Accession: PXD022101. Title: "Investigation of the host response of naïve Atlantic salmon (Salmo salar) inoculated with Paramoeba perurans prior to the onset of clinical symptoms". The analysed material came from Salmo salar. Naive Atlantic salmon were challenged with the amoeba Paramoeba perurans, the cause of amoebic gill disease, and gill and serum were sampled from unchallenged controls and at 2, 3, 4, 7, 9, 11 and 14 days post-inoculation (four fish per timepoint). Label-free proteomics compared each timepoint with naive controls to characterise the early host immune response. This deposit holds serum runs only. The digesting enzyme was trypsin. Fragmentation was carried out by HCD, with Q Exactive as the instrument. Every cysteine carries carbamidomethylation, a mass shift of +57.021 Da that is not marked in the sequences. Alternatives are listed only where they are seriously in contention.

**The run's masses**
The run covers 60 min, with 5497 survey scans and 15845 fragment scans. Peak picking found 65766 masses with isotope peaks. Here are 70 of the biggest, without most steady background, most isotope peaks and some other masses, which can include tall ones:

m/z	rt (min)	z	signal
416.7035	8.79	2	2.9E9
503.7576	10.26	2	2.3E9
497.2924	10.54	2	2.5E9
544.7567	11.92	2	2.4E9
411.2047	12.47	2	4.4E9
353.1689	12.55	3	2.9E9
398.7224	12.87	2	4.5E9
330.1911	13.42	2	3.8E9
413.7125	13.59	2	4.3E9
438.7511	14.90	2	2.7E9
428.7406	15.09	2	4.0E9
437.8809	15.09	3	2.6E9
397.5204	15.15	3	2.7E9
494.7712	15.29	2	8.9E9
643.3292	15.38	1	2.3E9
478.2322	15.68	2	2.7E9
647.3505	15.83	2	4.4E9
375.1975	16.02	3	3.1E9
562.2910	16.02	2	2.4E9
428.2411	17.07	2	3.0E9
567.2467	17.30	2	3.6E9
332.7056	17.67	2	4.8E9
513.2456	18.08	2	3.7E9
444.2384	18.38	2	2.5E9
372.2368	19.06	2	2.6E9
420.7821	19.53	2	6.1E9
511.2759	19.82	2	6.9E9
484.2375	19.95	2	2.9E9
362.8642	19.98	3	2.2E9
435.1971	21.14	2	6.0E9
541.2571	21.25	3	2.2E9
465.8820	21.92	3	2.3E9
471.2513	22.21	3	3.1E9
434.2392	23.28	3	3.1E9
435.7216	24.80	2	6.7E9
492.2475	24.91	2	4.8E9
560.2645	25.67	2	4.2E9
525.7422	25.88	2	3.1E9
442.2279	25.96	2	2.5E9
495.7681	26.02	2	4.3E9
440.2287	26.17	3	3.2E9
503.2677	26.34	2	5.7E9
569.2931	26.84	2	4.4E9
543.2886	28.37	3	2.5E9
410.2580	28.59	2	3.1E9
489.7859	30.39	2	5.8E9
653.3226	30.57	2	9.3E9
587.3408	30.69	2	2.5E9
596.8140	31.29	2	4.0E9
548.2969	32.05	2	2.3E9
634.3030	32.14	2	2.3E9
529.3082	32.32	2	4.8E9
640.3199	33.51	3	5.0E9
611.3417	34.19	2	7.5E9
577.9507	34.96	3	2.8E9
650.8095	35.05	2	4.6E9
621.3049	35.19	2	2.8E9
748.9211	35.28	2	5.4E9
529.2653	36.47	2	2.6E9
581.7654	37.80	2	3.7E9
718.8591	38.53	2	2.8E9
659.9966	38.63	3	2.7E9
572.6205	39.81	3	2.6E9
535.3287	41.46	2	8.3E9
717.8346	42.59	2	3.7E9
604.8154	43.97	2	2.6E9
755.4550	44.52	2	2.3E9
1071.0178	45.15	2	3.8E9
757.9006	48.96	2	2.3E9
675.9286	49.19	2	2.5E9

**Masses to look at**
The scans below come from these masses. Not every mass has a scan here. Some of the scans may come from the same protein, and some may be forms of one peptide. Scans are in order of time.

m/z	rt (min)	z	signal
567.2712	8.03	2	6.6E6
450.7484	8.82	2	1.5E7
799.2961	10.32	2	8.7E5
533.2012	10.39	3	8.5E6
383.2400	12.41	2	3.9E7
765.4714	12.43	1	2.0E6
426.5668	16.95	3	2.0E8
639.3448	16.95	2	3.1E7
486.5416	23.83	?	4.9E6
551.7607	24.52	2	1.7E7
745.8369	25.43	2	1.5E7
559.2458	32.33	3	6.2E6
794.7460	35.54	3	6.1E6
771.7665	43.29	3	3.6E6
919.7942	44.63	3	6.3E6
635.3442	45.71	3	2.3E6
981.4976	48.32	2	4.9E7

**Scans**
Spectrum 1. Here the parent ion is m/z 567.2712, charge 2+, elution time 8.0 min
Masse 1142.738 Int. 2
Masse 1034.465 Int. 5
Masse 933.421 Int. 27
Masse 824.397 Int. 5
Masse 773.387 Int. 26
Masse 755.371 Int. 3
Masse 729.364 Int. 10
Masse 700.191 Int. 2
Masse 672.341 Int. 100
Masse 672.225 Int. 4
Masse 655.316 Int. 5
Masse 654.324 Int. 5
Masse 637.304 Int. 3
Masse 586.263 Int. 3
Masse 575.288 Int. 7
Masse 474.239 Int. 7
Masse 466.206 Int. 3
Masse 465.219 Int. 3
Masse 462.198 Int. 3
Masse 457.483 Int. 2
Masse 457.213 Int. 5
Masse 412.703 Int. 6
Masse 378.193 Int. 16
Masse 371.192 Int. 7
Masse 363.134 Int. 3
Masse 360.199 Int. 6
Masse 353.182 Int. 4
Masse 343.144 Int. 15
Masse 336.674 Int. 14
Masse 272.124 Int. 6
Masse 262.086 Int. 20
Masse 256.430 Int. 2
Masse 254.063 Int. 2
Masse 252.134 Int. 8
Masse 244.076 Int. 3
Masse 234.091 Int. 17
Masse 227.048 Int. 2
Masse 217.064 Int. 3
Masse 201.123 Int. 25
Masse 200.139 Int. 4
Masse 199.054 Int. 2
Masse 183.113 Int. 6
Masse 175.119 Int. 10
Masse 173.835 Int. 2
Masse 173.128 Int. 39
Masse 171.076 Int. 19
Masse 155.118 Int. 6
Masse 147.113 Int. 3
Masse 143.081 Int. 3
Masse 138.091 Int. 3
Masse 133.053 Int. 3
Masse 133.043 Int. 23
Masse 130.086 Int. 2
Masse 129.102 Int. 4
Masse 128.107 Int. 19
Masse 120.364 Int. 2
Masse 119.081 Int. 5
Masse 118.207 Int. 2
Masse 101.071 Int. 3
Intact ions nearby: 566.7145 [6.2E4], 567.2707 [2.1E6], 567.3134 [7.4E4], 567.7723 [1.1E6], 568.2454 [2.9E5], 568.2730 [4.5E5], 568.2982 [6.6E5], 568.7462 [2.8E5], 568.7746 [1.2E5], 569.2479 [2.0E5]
Proposed peptide: VTCTPTNGQR
Posterior probability: 99%
Other possibilities: nothing close
Annotated peaks: [(101.071, "Q immonium"), (133.043, "C(cam) immonium"), (173.128, "a(2)"), (175.119, "y(1)"), (183.113, "b(2)-H2O"), (201.123, "b(2)"), (234.091, "int TC-CO"), (244.076, "int TC-H2O"), (262.086, "int TC"), (336.674, "y(6)++"), (343.144, "b(3)-H2O"), (360.199, "y(3)"), (363.134, "int TCT"), (378.193, "y(7)-H2O++"), (457.213, "y(4)-NH3"), (462.198, "b(4)"), (474.239, "y(4)"), (575.288, "y(5)"), (654.324, "y(6)-H2O"), (655.316, "y(6)-NH3"), (672.341, "y(6)"), (755.371, "y(7)-H2O"), (773.387, "y(7)"), (933.421, "y(8)"), (1034.465, "y(9)")]

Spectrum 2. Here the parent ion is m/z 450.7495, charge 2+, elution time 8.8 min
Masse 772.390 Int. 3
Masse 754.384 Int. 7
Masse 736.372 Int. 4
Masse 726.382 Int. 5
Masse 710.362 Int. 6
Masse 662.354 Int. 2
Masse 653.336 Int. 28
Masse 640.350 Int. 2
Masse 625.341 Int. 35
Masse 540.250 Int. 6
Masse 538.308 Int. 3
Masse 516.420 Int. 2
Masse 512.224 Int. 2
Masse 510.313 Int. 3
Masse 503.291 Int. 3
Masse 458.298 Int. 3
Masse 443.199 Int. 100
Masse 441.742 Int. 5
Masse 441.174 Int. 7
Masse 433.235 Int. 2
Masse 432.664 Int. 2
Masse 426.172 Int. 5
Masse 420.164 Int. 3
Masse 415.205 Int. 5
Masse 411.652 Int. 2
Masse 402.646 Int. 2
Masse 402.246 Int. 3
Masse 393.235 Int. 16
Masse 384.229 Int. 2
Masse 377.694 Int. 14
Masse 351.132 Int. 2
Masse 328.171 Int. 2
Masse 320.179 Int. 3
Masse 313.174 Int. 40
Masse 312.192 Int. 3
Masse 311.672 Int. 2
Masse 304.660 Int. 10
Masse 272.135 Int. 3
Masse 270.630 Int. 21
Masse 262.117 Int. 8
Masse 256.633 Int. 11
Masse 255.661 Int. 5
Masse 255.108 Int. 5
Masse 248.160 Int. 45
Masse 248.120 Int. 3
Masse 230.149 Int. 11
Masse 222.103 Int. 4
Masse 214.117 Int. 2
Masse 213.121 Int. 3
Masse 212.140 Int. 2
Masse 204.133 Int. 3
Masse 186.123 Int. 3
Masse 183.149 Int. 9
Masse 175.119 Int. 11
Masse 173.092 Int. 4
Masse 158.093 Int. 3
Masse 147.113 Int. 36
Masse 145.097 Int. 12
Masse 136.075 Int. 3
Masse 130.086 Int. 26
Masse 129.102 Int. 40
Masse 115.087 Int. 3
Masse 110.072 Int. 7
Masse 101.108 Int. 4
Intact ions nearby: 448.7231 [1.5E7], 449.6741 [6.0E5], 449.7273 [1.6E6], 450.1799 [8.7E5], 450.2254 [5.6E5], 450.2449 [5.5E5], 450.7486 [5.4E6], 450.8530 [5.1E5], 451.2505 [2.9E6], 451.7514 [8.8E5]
Proposed peptide: DRGNPITK
Posterior probability: 99%
Other possibilities: nothing close
Annotated peaks: [(101.108, "K immonium"), (129.102, "y(1)-H2O"), (130.086, "y(1)-NH3"), (147.113, "y(1)"), (222.103, "b(4)++"), (230.149, "y(2)-H2O"), (248.160, "y(2)"), (255.108, "b(2)-NH3"), (262.117, "b(5)-NH3++"), (270.630, "b(5)++"), (272.135, "b(2)"), (312.192, "int PIT"), (328.171, "int RGN"), (377.694, "b(7)++"), (384.229, "y(7)-H2O++"), (393.235, "y(7)++"), (415.205, "a(4)"), (426.172, "b(4)-NH3"), (441.742, "precursor-H2O++"), (443.199, "b(4)"), (458.298, "y(4)"), (540.250, "b(5)"), (625.341, "a(6)"), (653.336, "b(6)"), (736.372, "b(7)-H2O"), (754.384, "b(7)")]

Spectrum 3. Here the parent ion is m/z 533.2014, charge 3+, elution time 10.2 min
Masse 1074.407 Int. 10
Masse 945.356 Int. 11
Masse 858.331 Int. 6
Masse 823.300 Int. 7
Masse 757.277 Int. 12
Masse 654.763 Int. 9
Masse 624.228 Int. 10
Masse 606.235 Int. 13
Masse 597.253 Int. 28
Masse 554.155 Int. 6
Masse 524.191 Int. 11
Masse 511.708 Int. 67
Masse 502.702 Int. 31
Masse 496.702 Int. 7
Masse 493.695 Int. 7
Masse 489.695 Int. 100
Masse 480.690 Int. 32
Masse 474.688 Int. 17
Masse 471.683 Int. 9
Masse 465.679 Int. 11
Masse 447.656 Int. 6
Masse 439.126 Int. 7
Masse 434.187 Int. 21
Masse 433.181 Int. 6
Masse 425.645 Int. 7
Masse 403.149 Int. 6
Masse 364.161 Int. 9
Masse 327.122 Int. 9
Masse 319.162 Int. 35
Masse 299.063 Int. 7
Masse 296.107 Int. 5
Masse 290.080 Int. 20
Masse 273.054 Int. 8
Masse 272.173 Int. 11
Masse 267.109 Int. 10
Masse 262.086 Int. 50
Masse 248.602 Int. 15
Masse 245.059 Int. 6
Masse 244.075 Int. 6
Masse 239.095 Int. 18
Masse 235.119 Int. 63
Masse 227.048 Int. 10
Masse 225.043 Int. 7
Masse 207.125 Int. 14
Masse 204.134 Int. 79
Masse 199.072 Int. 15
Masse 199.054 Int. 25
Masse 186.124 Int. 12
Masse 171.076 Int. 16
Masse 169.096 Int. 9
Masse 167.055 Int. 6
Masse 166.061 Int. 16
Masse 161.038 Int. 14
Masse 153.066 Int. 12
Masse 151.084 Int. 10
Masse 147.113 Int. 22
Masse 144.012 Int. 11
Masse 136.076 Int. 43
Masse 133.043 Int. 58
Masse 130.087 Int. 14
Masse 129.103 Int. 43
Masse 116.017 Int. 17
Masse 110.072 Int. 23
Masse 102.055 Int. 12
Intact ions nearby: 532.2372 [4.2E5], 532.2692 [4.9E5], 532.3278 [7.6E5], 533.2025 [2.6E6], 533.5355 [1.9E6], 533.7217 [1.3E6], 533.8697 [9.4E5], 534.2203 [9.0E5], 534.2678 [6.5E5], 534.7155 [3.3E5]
Proposed peptide: CEPHESTCYDDGK
Posterior probability: 99%
Other possibilities: nothing close
Annotated peaks: [(102.055, "E immonium"), (110.072, "H immonium"), (129.103, "y(1)-H2O"), (130.087, "y(1)-NH3"), (133.043, "a(1)"), (136.076, "Y immonium"), (147.113, "y(1)"), (186.124, "y(2)-H2O"), (204.134, "y(2)"), (262.086, "a(2)"), (290.080, "b(2)"), (319.162, "y(3)"), (327.122, "b(5)++"), (364.161, "int EPH"), (434.187, "y(4)"), (439.126, "int CYD"), (524.191, "b(4)"), (554.155, "int CYDD"), (597.253, "y(5)"), (606.235, "y(10)++"), (654.763, "y(11)++"), (757.277, "y(6)"), (823.300, "b(7)-H2O"), (858.331, "y(7)"), (945.356, "y(8)"), (1074.407, "y(9)")]

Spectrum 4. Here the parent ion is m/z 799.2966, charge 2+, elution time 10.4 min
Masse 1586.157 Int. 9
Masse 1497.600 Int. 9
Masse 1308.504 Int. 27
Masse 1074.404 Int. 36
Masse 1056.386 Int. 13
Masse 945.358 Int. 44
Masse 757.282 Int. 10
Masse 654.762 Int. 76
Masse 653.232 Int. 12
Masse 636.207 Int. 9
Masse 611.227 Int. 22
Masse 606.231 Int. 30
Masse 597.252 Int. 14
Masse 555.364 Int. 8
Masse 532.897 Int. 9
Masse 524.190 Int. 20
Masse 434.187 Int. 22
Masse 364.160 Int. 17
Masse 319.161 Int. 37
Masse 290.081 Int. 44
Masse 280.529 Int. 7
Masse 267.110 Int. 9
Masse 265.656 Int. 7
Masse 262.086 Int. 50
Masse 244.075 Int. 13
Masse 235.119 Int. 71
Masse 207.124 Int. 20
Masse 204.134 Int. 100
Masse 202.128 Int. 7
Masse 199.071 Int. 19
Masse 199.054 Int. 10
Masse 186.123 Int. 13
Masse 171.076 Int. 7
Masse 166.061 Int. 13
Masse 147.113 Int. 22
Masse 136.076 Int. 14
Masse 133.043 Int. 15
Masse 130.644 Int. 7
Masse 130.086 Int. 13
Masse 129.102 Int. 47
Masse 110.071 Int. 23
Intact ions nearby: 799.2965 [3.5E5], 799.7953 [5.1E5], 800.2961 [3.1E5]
The same neutral mass as scan 3, in a different charge state and at about the same time. Shared peaks include scan 3's y(3), y(4), y(5), y(6), y(8), y(9), y(10)++ and y(11)++.
Proposed peptide: CEPHESTCYDDGK
Posterior probability: 99%
Other possibilities: nothing close
Annotated peaks: [(110.071, "H immonium"), (129.102, "y(1)-H2O"), (130.086, "y(1)-NH3"), (133.043, "a(1)"), (136.076, "Y immonium"), (147.113, "y(1)"), (186.123, "y(2)-H2O"), (204.134, "y(2)"), (207.124, "int PH-CO"), (235.119, "int PH"), (262.086, "a(2)"), (267.110, "int HE"), (290.081, "b(2)"), (319.161, "y(3)"), (364.160, "int EPH"), (434.187, "y(4)"), (524.190, "b(4)"), (597.252, "y(5)"), (606.231, "y(10)++"), (653.232, "b(5)"), (654.762, "y(11)++"), (757.282, "y(6)"), (945.358, "y(8)"), (1056.386, "y(9)-H2O"), (1074.404, "y(9)"), (1308.504, "y(11)")]

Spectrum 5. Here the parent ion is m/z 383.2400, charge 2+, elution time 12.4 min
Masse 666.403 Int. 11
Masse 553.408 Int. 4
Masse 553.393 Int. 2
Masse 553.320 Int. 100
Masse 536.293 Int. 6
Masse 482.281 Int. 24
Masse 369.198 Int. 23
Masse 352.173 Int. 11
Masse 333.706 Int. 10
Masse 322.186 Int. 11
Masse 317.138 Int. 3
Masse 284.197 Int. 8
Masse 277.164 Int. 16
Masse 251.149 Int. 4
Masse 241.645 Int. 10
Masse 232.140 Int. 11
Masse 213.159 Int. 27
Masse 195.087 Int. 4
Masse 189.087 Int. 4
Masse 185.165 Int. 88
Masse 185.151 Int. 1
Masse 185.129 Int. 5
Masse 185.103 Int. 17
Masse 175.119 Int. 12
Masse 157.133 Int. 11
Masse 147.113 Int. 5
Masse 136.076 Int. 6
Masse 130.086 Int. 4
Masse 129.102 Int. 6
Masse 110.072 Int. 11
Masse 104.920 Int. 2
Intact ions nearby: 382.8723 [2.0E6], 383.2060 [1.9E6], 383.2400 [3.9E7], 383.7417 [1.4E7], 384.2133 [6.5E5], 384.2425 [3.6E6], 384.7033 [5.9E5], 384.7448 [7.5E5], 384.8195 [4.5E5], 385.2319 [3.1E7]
Proposed peptide: VIALHGR
Posterior probability: 99%
Other possibilities: nothing close
Annotated peaks: [(110.072, "H immonium"), (157.133, "int IA-CO"), (175.119, "y(1)"), (185.129, "int IA"), (185.165, "a(2)"), (195.087, "int HG"), (213.159, "b(2)"), (232.140, "y(2)"), (241.645, "y(4)++"), (251.149, "int LH"), (277.164, "y(5)++"), (284.197, "b(3)"), (322.186, "int ALH"), (333.706, "y(6)++"), (352.173, "y(3)-NH3"), (369.198, "y(3)"), (482.281, "y(4)"), (536.293, "y(5)-NH3"), (553.320, "y(5)"), (666.403, "y(6)")]

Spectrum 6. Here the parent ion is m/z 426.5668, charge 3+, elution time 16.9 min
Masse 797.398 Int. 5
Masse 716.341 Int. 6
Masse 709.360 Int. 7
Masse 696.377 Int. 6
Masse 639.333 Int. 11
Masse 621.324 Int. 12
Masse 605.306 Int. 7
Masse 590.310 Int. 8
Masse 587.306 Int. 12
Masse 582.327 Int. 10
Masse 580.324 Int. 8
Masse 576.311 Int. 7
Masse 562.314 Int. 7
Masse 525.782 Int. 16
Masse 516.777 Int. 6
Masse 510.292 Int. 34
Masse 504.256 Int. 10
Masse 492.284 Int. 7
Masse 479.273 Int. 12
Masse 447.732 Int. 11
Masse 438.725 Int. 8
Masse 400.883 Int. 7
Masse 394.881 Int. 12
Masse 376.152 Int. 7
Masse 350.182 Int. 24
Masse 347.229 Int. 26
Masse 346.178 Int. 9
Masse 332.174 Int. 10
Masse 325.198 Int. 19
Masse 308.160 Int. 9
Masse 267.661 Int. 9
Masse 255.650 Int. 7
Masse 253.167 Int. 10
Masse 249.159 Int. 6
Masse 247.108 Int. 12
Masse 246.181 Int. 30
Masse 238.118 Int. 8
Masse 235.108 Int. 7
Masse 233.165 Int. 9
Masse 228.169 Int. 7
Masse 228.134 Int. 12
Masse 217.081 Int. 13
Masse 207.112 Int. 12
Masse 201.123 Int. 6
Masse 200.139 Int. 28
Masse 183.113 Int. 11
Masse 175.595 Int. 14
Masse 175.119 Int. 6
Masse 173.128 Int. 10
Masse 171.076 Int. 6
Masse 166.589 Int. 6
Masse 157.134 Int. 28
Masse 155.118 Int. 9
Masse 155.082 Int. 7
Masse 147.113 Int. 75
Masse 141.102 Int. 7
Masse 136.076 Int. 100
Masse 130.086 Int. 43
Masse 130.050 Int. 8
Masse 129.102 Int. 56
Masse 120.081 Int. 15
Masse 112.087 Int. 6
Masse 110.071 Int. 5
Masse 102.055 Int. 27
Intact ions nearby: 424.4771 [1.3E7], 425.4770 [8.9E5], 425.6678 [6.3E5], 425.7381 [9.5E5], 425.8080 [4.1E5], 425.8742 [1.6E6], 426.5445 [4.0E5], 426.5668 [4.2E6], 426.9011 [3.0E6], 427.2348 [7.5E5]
Proposed peptide: NLRPGTEYTVK
Posterior probability: 99%
Other possibilities: nothing close
Annotated peaks: [(102.055, "E immonium"), (112.087, "R-NH3 immonium"), (129.102, "y(1)-H2O"), (130.086, "y(1)-NH3"), (136.076, "Y immonium"), (147.113, "y(1)"), (155.082, "int PG"), (173.128, "int TV-CO"), (183.113, "int TV-H2O"), (200.139, "a(2)"), (201.123, "int TV"), (228.134, "b(2)"), (228.169, "y(2)-H2O"), (246.181, "y(2)"), (255.650, "y(4)++"), (347.229, "y(3)"), (438.725, "y(8)-H2O++"), (447.732, "y(8)++"), (492.284, "y(4)-H2O"), (510.292, "y(4)"), (516.777, "y(9)-H2O++"), (525.782, "y(9)++"), (582.327, "y(10)++"), (621.324, "y(5)-H2O"), (639.333, "y(5)"), (797.398, "y(7)")]

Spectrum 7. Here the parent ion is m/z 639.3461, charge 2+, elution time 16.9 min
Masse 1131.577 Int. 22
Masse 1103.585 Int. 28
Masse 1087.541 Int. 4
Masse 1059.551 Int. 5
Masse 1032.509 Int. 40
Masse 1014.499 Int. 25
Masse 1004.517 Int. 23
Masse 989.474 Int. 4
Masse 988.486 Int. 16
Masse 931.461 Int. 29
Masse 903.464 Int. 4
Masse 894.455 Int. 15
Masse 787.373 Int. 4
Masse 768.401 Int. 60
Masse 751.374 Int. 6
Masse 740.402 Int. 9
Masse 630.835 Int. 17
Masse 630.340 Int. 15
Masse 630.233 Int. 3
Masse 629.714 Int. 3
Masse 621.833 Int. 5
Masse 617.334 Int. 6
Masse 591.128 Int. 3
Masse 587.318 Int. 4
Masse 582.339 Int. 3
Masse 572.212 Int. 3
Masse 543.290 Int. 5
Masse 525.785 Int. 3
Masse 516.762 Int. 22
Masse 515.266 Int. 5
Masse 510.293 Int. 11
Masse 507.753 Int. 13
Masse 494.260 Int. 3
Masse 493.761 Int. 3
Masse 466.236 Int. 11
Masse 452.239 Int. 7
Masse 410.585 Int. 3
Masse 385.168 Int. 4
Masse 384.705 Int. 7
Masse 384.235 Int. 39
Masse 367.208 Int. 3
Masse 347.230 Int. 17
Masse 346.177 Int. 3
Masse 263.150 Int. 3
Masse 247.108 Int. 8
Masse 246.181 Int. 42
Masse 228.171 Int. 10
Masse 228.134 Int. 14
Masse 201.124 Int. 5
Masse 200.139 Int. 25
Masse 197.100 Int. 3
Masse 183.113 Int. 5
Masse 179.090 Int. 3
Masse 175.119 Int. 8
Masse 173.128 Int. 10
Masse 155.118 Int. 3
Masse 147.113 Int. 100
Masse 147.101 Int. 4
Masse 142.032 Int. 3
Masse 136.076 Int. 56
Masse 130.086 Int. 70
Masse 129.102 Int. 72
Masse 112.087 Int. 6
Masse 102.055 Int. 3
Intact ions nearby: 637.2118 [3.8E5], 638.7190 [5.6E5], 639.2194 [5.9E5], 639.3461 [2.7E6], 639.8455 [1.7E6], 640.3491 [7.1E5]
The same neutral mass as scan 6, in a different charge state and at about the same time. The peaks in common include scan 6's b(2), y(1), y(2), y(3), y(4) and y(9)++.
Proposed peptide: NLRPGTEYTVK
Posterior probability: 99%
Other possibilities: nothing close
Annotated peaks: [(102.055, "E immonium"), (112.087, "R-NH3 immonium"), (129.102, "y(1)-H2O"), (130.086, "y(1)-NH3"), (136.076, "Y immonium"), (147.113, "y(1)"), (173.128, "int TV-CO"), (183.113, "int TV-H2O"), (200.139, "a(2)"), (201.124, "int TV"), (228.134, "b(2)"), (228.171, "y(2)-H2O"), (246.181, "y(2)"), (347.230, "y(3)"), (367.208, "b(3)-NH3"), (384.235, "b(3)"), (384.705, "b(7)++"), (466.236, "b(8)++"), (507.753, "b(9)-H2O++"), (510.293, "y(4)"), (516.762, "b(9)++"), (525.785, "y(9)++"), (630.340, "precursor-H2O++"), (630.835, "precursor-NH3++"), (740.402, "a(7)"), (751.374, "b(7)-NH3"), (768.401, "b(7)"), (894.455, "y(8)"), (903.464, "a(8)"), (931.461, "b(8)"), (1004.517, "a(9)"), (1014.499, "b(9)-H2O"), (1032.509, "b(9)"), (1103.585, "a(10)"), (1131.577, "b(10)")]

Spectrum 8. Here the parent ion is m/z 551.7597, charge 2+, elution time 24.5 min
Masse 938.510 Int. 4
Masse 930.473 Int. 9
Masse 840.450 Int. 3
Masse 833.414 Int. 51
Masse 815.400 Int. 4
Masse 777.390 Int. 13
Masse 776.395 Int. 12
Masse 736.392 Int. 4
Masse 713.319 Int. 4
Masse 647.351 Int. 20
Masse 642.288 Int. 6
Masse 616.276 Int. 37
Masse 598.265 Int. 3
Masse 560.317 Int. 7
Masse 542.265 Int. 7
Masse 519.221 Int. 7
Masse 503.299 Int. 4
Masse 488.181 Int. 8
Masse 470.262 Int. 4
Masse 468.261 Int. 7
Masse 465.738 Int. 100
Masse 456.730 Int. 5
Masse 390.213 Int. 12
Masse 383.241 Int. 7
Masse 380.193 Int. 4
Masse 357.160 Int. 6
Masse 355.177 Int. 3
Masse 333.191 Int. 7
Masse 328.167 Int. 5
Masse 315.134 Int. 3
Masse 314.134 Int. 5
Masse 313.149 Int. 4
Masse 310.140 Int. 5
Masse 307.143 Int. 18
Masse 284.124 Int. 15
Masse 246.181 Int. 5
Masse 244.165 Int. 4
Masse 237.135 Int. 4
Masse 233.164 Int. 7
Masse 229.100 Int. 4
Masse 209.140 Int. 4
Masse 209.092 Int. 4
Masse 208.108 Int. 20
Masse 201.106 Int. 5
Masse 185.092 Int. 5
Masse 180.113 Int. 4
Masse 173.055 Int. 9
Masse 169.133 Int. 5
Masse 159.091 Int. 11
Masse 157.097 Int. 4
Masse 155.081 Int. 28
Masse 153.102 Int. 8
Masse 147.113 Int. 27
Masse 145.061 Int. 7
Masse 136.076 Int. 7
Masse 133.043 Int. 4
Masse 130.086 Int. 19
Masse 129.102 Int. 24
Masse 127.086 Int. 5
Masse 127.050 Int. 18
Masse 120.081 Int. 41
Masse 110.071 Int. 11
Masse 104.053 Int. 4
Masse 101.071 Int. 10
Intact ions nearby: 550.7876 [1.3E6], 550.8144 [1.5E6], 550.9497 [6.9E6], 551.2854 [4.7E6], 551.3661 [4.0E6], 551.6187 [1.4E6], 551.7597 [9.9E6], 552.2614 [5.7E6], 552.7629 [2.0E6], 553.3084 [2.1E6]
Proposed peptide: GDPGESGLGWK
Posterior probability: 99%
Other possibilities: nothing close
Annotated peaks: [(127.086, "int PG-CO"), (129.102, "y(1)-H2O"), (130.086, "y(1)-NH3"), (145.061, "a(2)"), (147.113, "y(1)"), (155.081, "int PG"), (159.091, "W immonium"), (173.055, "b(2)"), (284.124, "int PGE"), (333.191, "y(2)"), (380.193, "y(7)-NH3++"), (390.213, "y(3)"), (456.730, "y(9)-H2O++"), (465.738, "y(9)++"), (503.299, "y(4)"), (560.317, "y(5)"), (647.351, "y(6)"), (713.319, "b(8)"), (776.395, "y(7)"), (815.400, "y(8)-H2O"), (833.414, "y(8)"), (930.473, "y(9)")]

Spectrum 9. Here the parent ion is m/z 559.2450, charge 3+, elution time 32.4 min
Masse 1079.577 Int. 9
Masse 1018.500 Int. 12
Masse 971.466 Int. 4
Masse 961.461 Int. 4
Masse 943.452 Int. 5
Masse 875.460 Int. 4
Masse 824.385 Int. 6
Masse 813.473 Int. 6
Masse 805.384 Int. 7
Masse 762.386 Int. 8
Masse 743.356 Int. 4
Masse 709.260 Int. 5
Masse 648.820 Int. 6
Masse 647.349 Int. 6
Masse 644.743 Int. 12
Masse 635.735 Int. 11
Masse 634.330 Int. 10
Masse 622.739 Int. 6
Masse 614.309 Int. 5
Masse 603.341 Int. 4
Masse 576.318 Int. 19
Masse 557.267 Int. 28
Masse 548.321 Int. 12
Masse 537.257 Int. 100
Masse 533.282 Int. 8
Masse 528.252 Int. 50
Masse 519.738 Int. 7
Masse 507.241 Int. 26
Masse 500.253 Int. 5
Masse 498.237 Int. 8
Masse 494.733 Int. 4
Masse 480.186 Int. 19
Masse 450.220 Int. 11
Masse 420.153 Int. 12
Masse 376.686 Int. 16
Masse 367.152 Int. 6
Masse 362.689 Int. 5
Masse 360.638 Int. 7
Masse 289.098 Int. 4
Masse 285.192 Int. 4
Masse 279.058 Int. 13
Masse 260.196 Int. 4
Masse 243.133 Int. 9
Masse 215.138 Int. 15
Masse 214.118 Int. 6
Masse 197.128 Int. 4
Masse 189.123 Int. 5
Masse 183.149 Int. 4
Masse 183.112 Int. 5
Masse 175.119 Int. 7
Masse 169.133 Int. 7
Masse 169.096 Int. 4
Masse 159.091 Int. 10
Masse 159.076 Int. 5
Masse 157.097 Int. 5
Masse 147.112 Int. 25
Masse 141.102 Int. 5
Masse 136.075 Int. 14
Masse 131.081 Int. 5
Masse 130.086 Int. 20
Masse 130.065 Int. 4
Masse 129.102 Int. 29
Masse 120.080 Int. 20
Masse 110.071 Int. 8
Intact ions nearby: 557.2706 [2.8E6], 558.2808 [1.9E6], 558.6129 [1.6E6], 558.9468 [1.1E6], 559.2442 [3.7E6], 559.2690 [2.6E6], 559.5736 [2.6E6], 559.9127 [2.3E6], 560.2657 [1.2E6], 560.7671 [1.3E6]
Proposed peptide: no confident match

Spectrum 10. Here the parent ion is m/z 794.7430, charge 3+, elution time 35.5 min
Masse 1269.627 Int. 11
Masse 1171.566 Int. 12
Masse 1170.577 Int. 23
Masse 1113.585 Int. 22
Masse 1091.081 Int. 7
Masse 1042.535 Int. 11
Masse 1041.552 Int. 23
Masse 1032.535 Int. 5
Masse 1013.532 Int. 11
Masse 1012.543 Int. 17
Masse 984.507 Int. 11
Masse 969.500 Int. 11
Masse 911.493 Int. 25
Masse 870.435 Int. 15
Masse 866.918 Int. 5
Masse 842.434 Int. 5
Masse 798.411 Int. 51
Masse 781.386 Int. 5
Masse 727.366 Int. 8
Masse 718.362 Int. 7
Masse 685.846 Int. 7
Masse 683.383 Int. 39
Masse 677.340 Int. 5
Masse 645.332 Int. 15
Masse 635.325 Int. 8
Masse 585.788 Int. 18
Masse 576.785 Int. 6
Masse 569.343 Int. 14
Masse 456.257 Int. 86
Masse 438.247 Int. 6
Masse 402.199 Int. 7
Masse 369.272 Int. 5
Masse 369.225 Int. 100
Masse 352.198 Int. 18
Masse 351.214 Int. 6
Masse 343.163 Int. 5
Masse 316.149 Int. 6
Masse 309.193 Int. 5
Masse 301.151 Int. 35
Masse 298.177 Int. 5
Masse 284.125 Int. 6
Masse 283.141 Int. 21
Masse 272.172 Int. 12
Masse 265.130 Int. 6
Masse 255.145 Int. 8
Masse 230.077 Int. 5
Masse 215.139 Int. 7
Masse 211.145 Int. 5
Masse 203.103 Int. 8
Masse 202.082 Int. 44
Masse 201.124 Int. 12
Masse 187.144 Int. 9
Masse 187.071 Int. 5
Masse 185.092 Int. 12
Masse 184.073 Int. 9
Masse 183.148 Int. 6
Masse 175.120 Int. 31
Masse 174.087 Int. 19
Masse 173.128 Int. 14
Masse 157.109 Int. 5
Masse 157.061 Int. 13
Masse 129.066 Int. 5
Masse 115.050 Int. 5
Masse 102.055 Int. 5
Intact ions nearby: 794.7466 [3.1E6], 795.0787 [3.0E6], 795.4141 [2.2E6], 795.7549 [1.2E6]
Proposed peptide: NSVTSRPLEGEVTTLDNISPPR
Posterior probability: 99%
Other possibilities: nothing close
Annotated peaks: [(102.055, "E immonium"), (157.109, "y(1)-H2O"), (173.128, "int VT-CO"), (174.087, "a(2)"), (175.120, "y(1)"), (183.148, "int PL-CO"), (184.073, "b(2)-H2O"), (185.092, "int SP"), (187.071, "int EG"), (187.144, "int TL-CO"), (201.124, "int VT"), (202.082, "b(2)"), (203.103, "int TT"), (211.145, "int PL"), (215.139, "int TL"), (230.077, "int DN"), (255.145, "y(2)-NH3"), (272.172, "y(2)"), (283.141, "b(3)-H2O"), (284.125, "b(3)-NH3"), (298.177, "int ISP"), (301.151, "b(3)"), (343.163, "int LDN"), (351.214, "y(3)-H2O"), (352.198, "y(3)-NH3"), (369.225, "y(3)"), (402.199, "b(4)"), (438.247, "y(4)-H2O"), (456.257, "y(4)"), (569.343, "y(5)"), (576.785, "b(11)-H2O++"), (585.788, "b(11)++"), (635.325, "b(12)++"), (645.332, "b(6)"), (677.340, "b(13)-NH3++"), (683.383, "y(6)"), (685.846, "b(13)++"), (727.366, "b(14)-H2O++"), (781.386, "y(7)-NH3"), (798.411, "y(7)"), (911.493, "y(8)"), (984.507, "b(9)"), (1012.543, "y(9)"), (1032.535, "y(19)-H2O++"), (1091.081, "y(20)++"), (1113.585, "y(10)"), (1170.577, "b(11)")]

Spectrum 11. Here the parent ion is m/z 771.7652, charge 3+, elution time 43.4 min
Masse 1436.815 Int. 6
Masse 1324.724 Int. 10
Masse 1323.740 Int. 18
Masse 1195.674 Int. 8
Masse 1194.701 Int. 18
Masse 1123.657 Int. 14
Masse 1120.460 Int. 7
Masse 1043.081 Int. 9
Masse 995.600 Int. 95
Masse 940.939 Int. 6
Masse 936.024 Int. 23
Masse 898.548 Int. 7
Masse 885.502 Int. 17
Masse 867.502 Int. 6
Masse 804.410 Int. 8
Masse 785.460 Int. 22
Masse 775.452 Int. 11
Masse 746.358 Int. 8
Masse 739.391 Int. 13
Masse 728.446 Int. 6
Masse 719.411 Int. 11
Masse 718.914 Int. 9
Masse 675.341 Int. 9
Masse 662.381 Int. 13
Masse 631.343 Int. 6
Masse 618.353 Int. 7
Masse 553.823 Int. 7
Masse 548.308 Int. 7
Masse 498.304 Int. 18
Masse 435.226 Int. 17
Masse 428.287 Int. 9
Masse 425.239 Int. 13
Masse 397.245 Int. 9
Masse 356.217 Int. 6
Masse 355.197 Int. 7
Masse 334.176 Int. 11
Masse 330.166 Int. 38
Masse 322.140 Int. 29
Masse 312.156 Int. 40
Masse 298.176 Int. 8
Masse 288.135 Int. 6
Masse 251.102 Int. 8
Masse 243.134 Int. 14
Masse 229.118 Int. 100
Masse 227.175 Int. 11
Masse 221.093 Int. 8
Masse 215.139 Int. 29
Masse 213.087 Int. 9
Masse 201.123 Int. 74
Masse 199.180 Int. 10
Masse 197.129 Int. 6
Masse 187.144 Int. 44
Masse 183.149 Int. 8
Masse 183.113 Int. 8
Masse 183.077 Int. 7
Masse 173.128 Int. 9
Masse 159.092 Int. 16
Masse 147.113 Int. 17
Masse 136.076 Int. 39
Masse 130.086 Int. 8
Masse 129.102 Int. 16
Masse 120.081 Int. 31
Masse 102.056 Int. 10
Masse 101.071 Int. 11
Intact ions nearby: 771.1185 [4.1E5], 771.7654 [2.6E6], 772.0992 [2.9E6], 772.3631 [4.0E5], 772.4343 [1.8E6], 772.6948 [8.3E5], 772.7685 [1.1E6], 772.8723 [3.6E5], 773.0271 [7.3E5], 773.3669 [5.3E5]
Proposed peptide: VETITGYLIEAQPLGGSRPAIK
Posterior probability: 99%
Other possibilities: nothing close
Annotated peaks: [(101.071, "Q immonium"), (102.056, "E immonium"), (129.102, "y(1)-H2O"), (130.086, "y(1)-NH3"), (136.076, "Y immonium"), (147.113, "y(1)"), (187.144, "int TI-CO"), (197.129, "int TI-H2O"), (199.180, "int LI-CO"), (201.123, "a(2)"), (215.139, "int TI"), (221.093, "int GY"), (227.175, "int LI"), (229.118, "b(2)"), (243.134, "int IE"), (312.156, "b(3)-H2O"), (322.140, "int TGY"), (330.166, "b(3)"), (334.176, "int GYL"), (356.217, "int LIE"), (425.239, "b(4)-H2O"), (428.287, "y(4)"), (435.226, "int ITGY"), (498.304, "y(10)++"), (553.823, "y(11)-NH3++"), (662.381, "y(13)++"), (718.914, "y(14)++"), (719.411, "y(14)++ M+1"), (728.446, "y(7)"), (775.452, "y(15)++"), (785.460, "y(8)"), (885.502, "y(17)++"), (898.548, "y(9)"), (936.024, "y(18)++"), (995.600, "y(10)"), (1043.081, "y(20)++"), (1123.657, "y(11)"), (1194.701, "y(12)"), (1323.740, "y(13)"), (1436.815, "y(14)")]

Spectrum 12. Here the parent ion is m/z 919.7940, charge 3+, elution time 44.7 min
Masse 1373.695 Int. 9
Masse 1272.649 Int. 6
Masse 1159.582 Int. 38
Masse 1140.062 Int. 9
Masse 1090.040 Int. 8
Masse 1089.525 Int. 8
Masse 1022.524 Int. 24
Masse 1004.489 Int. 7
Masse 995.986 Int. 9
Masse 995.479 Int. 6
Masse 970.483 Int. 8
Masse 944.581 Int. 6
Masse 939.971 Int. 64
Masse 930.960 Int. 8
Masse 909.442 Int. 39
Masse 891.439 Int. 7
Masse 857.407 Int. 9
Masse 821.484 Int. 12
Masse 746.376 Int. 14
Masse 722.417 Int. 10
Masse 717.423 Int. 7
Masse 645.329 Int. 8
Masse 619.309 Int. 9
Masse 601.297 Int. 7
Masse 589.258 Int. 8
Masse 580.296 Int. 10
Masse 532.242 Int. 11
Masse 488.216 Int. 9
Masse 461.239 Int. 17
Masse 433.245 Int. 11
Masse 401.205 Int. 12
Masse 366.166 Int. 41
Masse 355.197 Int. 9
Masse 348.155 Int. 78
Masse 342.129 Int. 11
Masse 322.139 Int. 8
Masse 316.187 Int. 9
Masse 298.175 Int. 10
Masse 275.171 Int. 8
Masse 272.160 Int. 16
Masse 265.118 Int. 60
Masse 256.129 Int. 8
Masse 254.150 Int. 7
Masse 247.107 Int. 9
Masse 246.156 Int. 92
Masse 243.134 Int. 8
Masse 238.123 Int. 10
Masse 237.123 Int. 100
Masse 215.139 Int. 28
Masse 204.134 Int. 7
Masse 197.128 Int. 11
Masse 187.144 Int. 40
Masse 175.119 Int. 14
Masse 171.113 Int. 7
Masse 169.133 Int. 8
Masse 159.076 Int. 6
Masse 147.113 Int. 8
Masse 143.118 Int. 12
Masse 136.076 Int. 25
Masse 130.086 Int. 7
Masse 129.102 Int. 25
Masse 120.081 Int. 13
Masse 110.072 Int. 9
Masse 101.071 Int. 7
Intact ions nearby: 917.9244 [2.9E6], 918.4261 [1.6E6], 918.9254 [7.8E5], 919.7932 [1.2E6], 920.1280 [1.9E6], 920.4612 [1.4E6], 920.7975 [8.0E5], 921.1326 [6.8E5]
Proposed peptide: TYTITGLEPGTSYTIHIYTINGDAR
Posterior probability: 99%
Other possibilities: nothing close
Annotated peaks: [(110.072, "H immonium"), (136.076, "Y immonium"), (143.118, "int GL-CO"), (159.076, "int TG"), (171.113, "int GL"), (175.119, "y(1)"), (187.144, "int TI-CO"), (197.128, "int TI-H2O"), (215.139, "int TI"), (237.123, "a(2)"), (243.134, "int LE"), (246.156, "y(2)"), (247.107, "b(2)-H2O"), (254.150, "int ITG-H2O"), (256.129, "int PGT"), (265.118, "b(2)"), (272.160, "int ITG"), (298.175, "int TIT-H2O"), (316.187, "int TIT"), (348.155, "b(3)-H2O"), (366.166, "b(3)"), (401.205, "int TGLE"), (461.239, "b(4)-H2O"), (532.242, "y(5)"), (580.296, "b(5)"), (619.309, "b(6)-H2O"), (645.329, "y(6)"), (746.376, "y(7)"), (891.439, "y(16)++"), (909.442, "y(8)"), (930.960, "y(17)-H2O++"), (939.971, "y(17)++"), (995.479, "y(18)-H2O++"), (995.986, "y(18)-NH3++"), (1004.489, "y(18)++"), (1022.524, "y(9)"), (1089.525, "y(20)++"), (1140.062, "y(21)++"), (1159.582, "y(10)"), (1272.649, "y(11)"), (1373.695, "y(12)")]

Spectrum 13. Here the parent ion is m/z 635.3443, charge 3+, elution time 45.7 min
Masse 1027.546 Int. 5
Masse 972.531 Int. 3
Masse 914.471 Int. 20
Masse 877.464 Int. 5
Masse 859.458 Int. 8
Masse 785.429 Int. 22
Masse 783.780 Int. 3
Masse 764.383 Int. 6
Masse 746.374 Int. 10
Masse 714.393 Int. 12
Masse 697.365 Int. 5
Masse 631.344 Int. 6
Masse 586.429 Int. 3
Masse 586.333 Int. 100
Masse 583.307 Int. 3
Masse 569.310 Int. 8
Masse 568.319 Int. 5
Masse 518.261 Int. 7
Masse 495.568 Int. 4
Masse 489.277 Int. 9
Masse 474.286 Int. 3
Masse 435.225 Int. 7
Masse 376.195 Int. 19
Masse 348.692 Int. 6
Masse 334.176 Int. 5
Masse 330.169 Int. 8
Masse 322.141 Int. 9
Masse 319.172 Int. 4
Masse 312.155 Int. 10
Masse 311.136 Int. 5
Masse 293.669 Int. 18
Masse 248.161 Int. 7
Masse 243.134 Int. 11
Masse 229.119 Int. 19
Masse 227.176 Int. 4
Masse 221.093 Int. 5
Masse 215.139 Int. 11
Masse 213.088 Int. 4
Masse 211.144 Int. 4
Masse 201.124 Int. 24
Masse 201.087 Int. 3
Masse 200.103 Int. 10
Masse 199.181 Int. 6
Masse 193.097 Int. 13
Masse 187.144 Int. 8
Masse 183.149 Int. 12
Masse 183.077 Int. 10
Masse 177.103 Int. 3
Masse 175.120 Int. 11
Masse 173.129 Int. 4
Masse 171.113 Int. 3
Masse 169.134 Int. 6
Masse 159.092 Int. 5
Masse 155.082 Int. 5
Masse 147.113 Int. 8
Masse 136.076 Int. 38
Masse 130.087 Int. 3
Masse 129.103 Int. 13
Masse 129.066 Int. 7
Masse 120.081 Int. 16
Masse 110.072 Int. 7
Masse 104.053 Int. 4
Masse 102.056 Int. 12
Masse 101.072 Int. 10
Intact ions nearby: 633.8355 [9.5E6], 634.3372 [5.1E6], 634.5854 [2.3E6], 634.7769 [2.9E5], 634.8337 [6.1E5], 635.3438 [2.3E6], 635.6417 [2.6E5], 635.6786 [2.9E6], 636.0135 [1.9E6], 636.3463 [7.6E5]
Relative to scan 11, this peptide measures about 409.26 Da lighter. Recurring here: scan 11's b(2) and b(3). Shifted by that mass, divided by the ion's charge: that scan's y(8) to 376.195 (y(4) here), y(9) to 489.277 (y(5) here), y(10) to 586.333 (y(6) here), y(10)++ to 293.669 (y(6)++ here), y(11) to 714.393 (y(7) here).
Proposed peptide: VETITGYLIEAQPLGGSR
Posterior probability: 99%
Other possibilities: nothing close
Annotated peaks: [(101.072, "Q immonium"), (102.056, "E immonium"), (136.076, "Y immonium"), (171.113, "int LG"), (175.120, "y(1)"), (183.077, "int EA-H2O"), (183.149, "int PL-CO"), (187.144, "int TI-CO"), (193.097, "int GY-CO"), (199.181, "int LI-CO"), (200.103, "int AQ"), (201.087, "int EA"), (201.124, "a(2)"), (211.144, "int PL"), (215.139, "int TI"), (221.093, "int GY"), (227.176, "int LI"), (229.119, "b(2)"), (243.134, "int IE"), (293.669, "y(6)++"), (312.155, "b(3)-H2O"), (319.172, "y(3)"), (322.141, "int TGY"), (330.169, "b(3)"), (334.176, "int GYL"), (348.692, "y(7)-H2O++"), (376.195, "y(4)"), (435.225, "int ITGY"), (489.277, "y(5)"), (568.319, "y(6)-H2O"), (569.310, "y(6)-NH3"), (583.307, "b(6)-H2O"), (586.333, "y(6)"), (697.365, "y(7)-NH3"), (714.393, "y(7)"), (746.374, "b(7)-H2O"), (764.383, "b(7)"), (785.429, "y(8)"), (859.458, "b(8)-H2O"), (877.464, "b(8)"), (914.471, "y(9)"), (972.531, "b(9)-H2O"), (1027.546, "y(10)")]

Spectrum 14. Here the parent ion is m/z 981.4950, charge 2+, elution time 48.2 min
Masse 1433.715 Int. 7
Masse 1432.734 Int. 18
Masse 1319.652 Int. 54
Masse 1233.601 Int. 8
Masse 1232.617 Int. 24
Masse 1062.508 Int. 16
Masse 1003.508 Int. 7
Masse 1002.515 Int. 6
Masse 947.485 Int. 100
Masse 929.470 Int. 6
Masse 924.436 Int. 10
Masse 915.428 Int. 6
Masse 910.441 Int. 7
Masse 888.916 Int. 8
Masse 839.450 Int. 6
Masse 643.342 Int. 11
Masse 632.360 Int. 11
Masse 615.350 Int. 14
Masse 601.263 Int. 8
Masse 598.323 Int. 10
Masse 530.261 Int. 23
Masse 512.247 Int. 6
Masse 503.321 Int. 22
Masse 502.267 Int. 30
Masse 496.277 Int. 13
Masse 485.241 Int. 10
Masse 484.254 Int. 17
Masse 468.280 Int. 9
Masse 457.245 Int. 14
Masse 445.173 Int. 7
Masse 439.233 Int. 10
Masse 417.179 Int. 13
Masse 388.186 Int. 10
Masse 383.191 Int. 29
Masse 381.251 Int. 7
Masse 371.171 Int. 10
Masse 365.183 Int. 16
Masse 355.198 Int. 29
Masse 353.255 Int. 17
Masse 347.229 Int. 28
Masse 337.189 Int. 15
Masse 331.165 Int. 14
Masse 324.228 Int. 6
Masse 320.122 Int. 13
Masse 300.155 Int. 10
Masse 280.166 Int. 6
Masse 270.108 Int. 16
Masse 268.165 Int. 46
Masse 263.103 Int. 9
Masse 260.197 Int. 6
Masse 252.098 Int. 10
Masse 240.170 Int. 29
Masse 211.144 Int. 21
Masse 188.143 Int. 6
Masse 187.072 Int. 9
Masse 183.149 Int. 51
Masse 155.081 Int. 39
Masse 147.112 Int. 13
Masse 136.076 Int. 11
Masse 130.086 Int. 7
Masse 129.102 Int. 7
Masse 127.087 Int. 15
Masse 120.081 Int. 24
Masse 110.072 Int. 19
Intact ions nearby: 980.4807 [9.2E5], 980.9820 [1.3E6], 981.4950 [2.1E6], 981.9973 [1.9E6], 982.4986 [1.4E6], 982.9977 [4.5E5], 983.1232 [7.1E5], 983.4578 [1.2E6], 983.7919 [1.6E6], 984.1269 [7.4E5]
Proposed peptide: FDGPIISGLDPSMEGVSLK
Posterior probability: 99%
Other possibilities: nothing close
Annotated peaks: [(120.081, "F immonium"), (129.102, "y(1)-H2O"), (130.086, "y(1)-NH3"), (147.112, "y(1)"), (260.197, "y(2)"), (263.103, "b(2)"), (268.165, "int GPI"), (270.108, "int DGP"), (320.122, "b(3)"), (324.228, "int PII"), (347.229, "y(3)"), (381.251, "int GPII"), (383.191, "int DGPI"), (417.179, "b(4)"), (445.173, "int PSME"), (468.280, "int PIISG"), (502.267, "a(5)"), (503.321, "y(5)"), (512.247, "b(5)-H2O"), (530.261, "b(5)"), (601.263, "int PSMEGV"), (615.350, "a(6)"), (632.360, "y(6)"), (643.342, "b(6)"), (929.470, "y(9)-H2O"), (947.485, "y(9)"), (1062.508, "y(10)"), (1232.617, "y(12)"), (1319.652, "y(13)"), (1432.734, "y(14)")]

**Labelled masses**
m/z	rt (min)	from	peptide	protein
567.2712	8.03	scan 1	VTCTPTNGQR	Fibronectin (A0ABM3D8R4)
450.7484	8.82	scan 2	DRGNPITK	Fibronectin (A0ABM3D8R4)
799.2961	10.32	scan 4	CEPHESTCYDDGK	Fibronectin (A0ABM3D8R4)
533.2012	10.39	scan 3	CEPHESTCYDDGK	Fibronectin (A0ABM3D8R4)
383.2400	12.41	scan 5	VIALHGR	Fibronectin (A0ABM3D8R4)
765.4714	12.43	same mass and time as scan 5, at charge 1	VIALHGR	Fibronectin (A0ABM3D8R4)
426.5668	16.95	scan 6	NLRPGTEYTVK	Fibronectin (A0ABM3D8R4)
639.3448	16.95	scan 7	NLRPGTEYTVK	Fibronectin (A0ABM3D8R4)
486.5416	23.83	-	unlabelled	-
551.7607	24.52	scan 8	GDPGESGLGWK	C1QB
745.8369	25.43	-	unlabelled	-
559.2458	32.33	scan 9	unlabelled	-
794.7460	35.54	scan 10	NSVTSRPLEGEVTTLDNISPPR	Fibronectin (A0ABM3D8R4)
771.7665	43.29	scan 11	VETITGYLIEAQPLGGSRPAIK	Fibronectin (A0ABM3D8R4)
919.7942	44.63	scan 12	TYTITGLEPGTSYTIHIYTINGDAR	Fibronectin (A0ABM3D8R4)
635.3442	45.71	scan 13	VETITGYLIEAQPLGGSR	Fibronectin (A0ABM3D8R4)
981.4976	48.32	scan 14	FDGPIISGLDPSMEGVSLK	C1QB

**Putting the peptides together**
- Scans 1, 2, 3, 4, 5, 6, 7, 10, 11, 12 and 13: 9 peptides of Fibronectin (LOC100380696, A0ABM3D8R4). These scans cover residues 1169-1176, 1216-1225, 1796-1813, 1902-1923, 1943-1964, 1973-1997 and 2391-2403 of its 2492 residues.
- Scans 8 and 14: 2 peptides of Complement C1q subcomponent subunit B (C1QB, C0HBS7). These scans cover residues 61-71 and 139-157 of its 249 residues.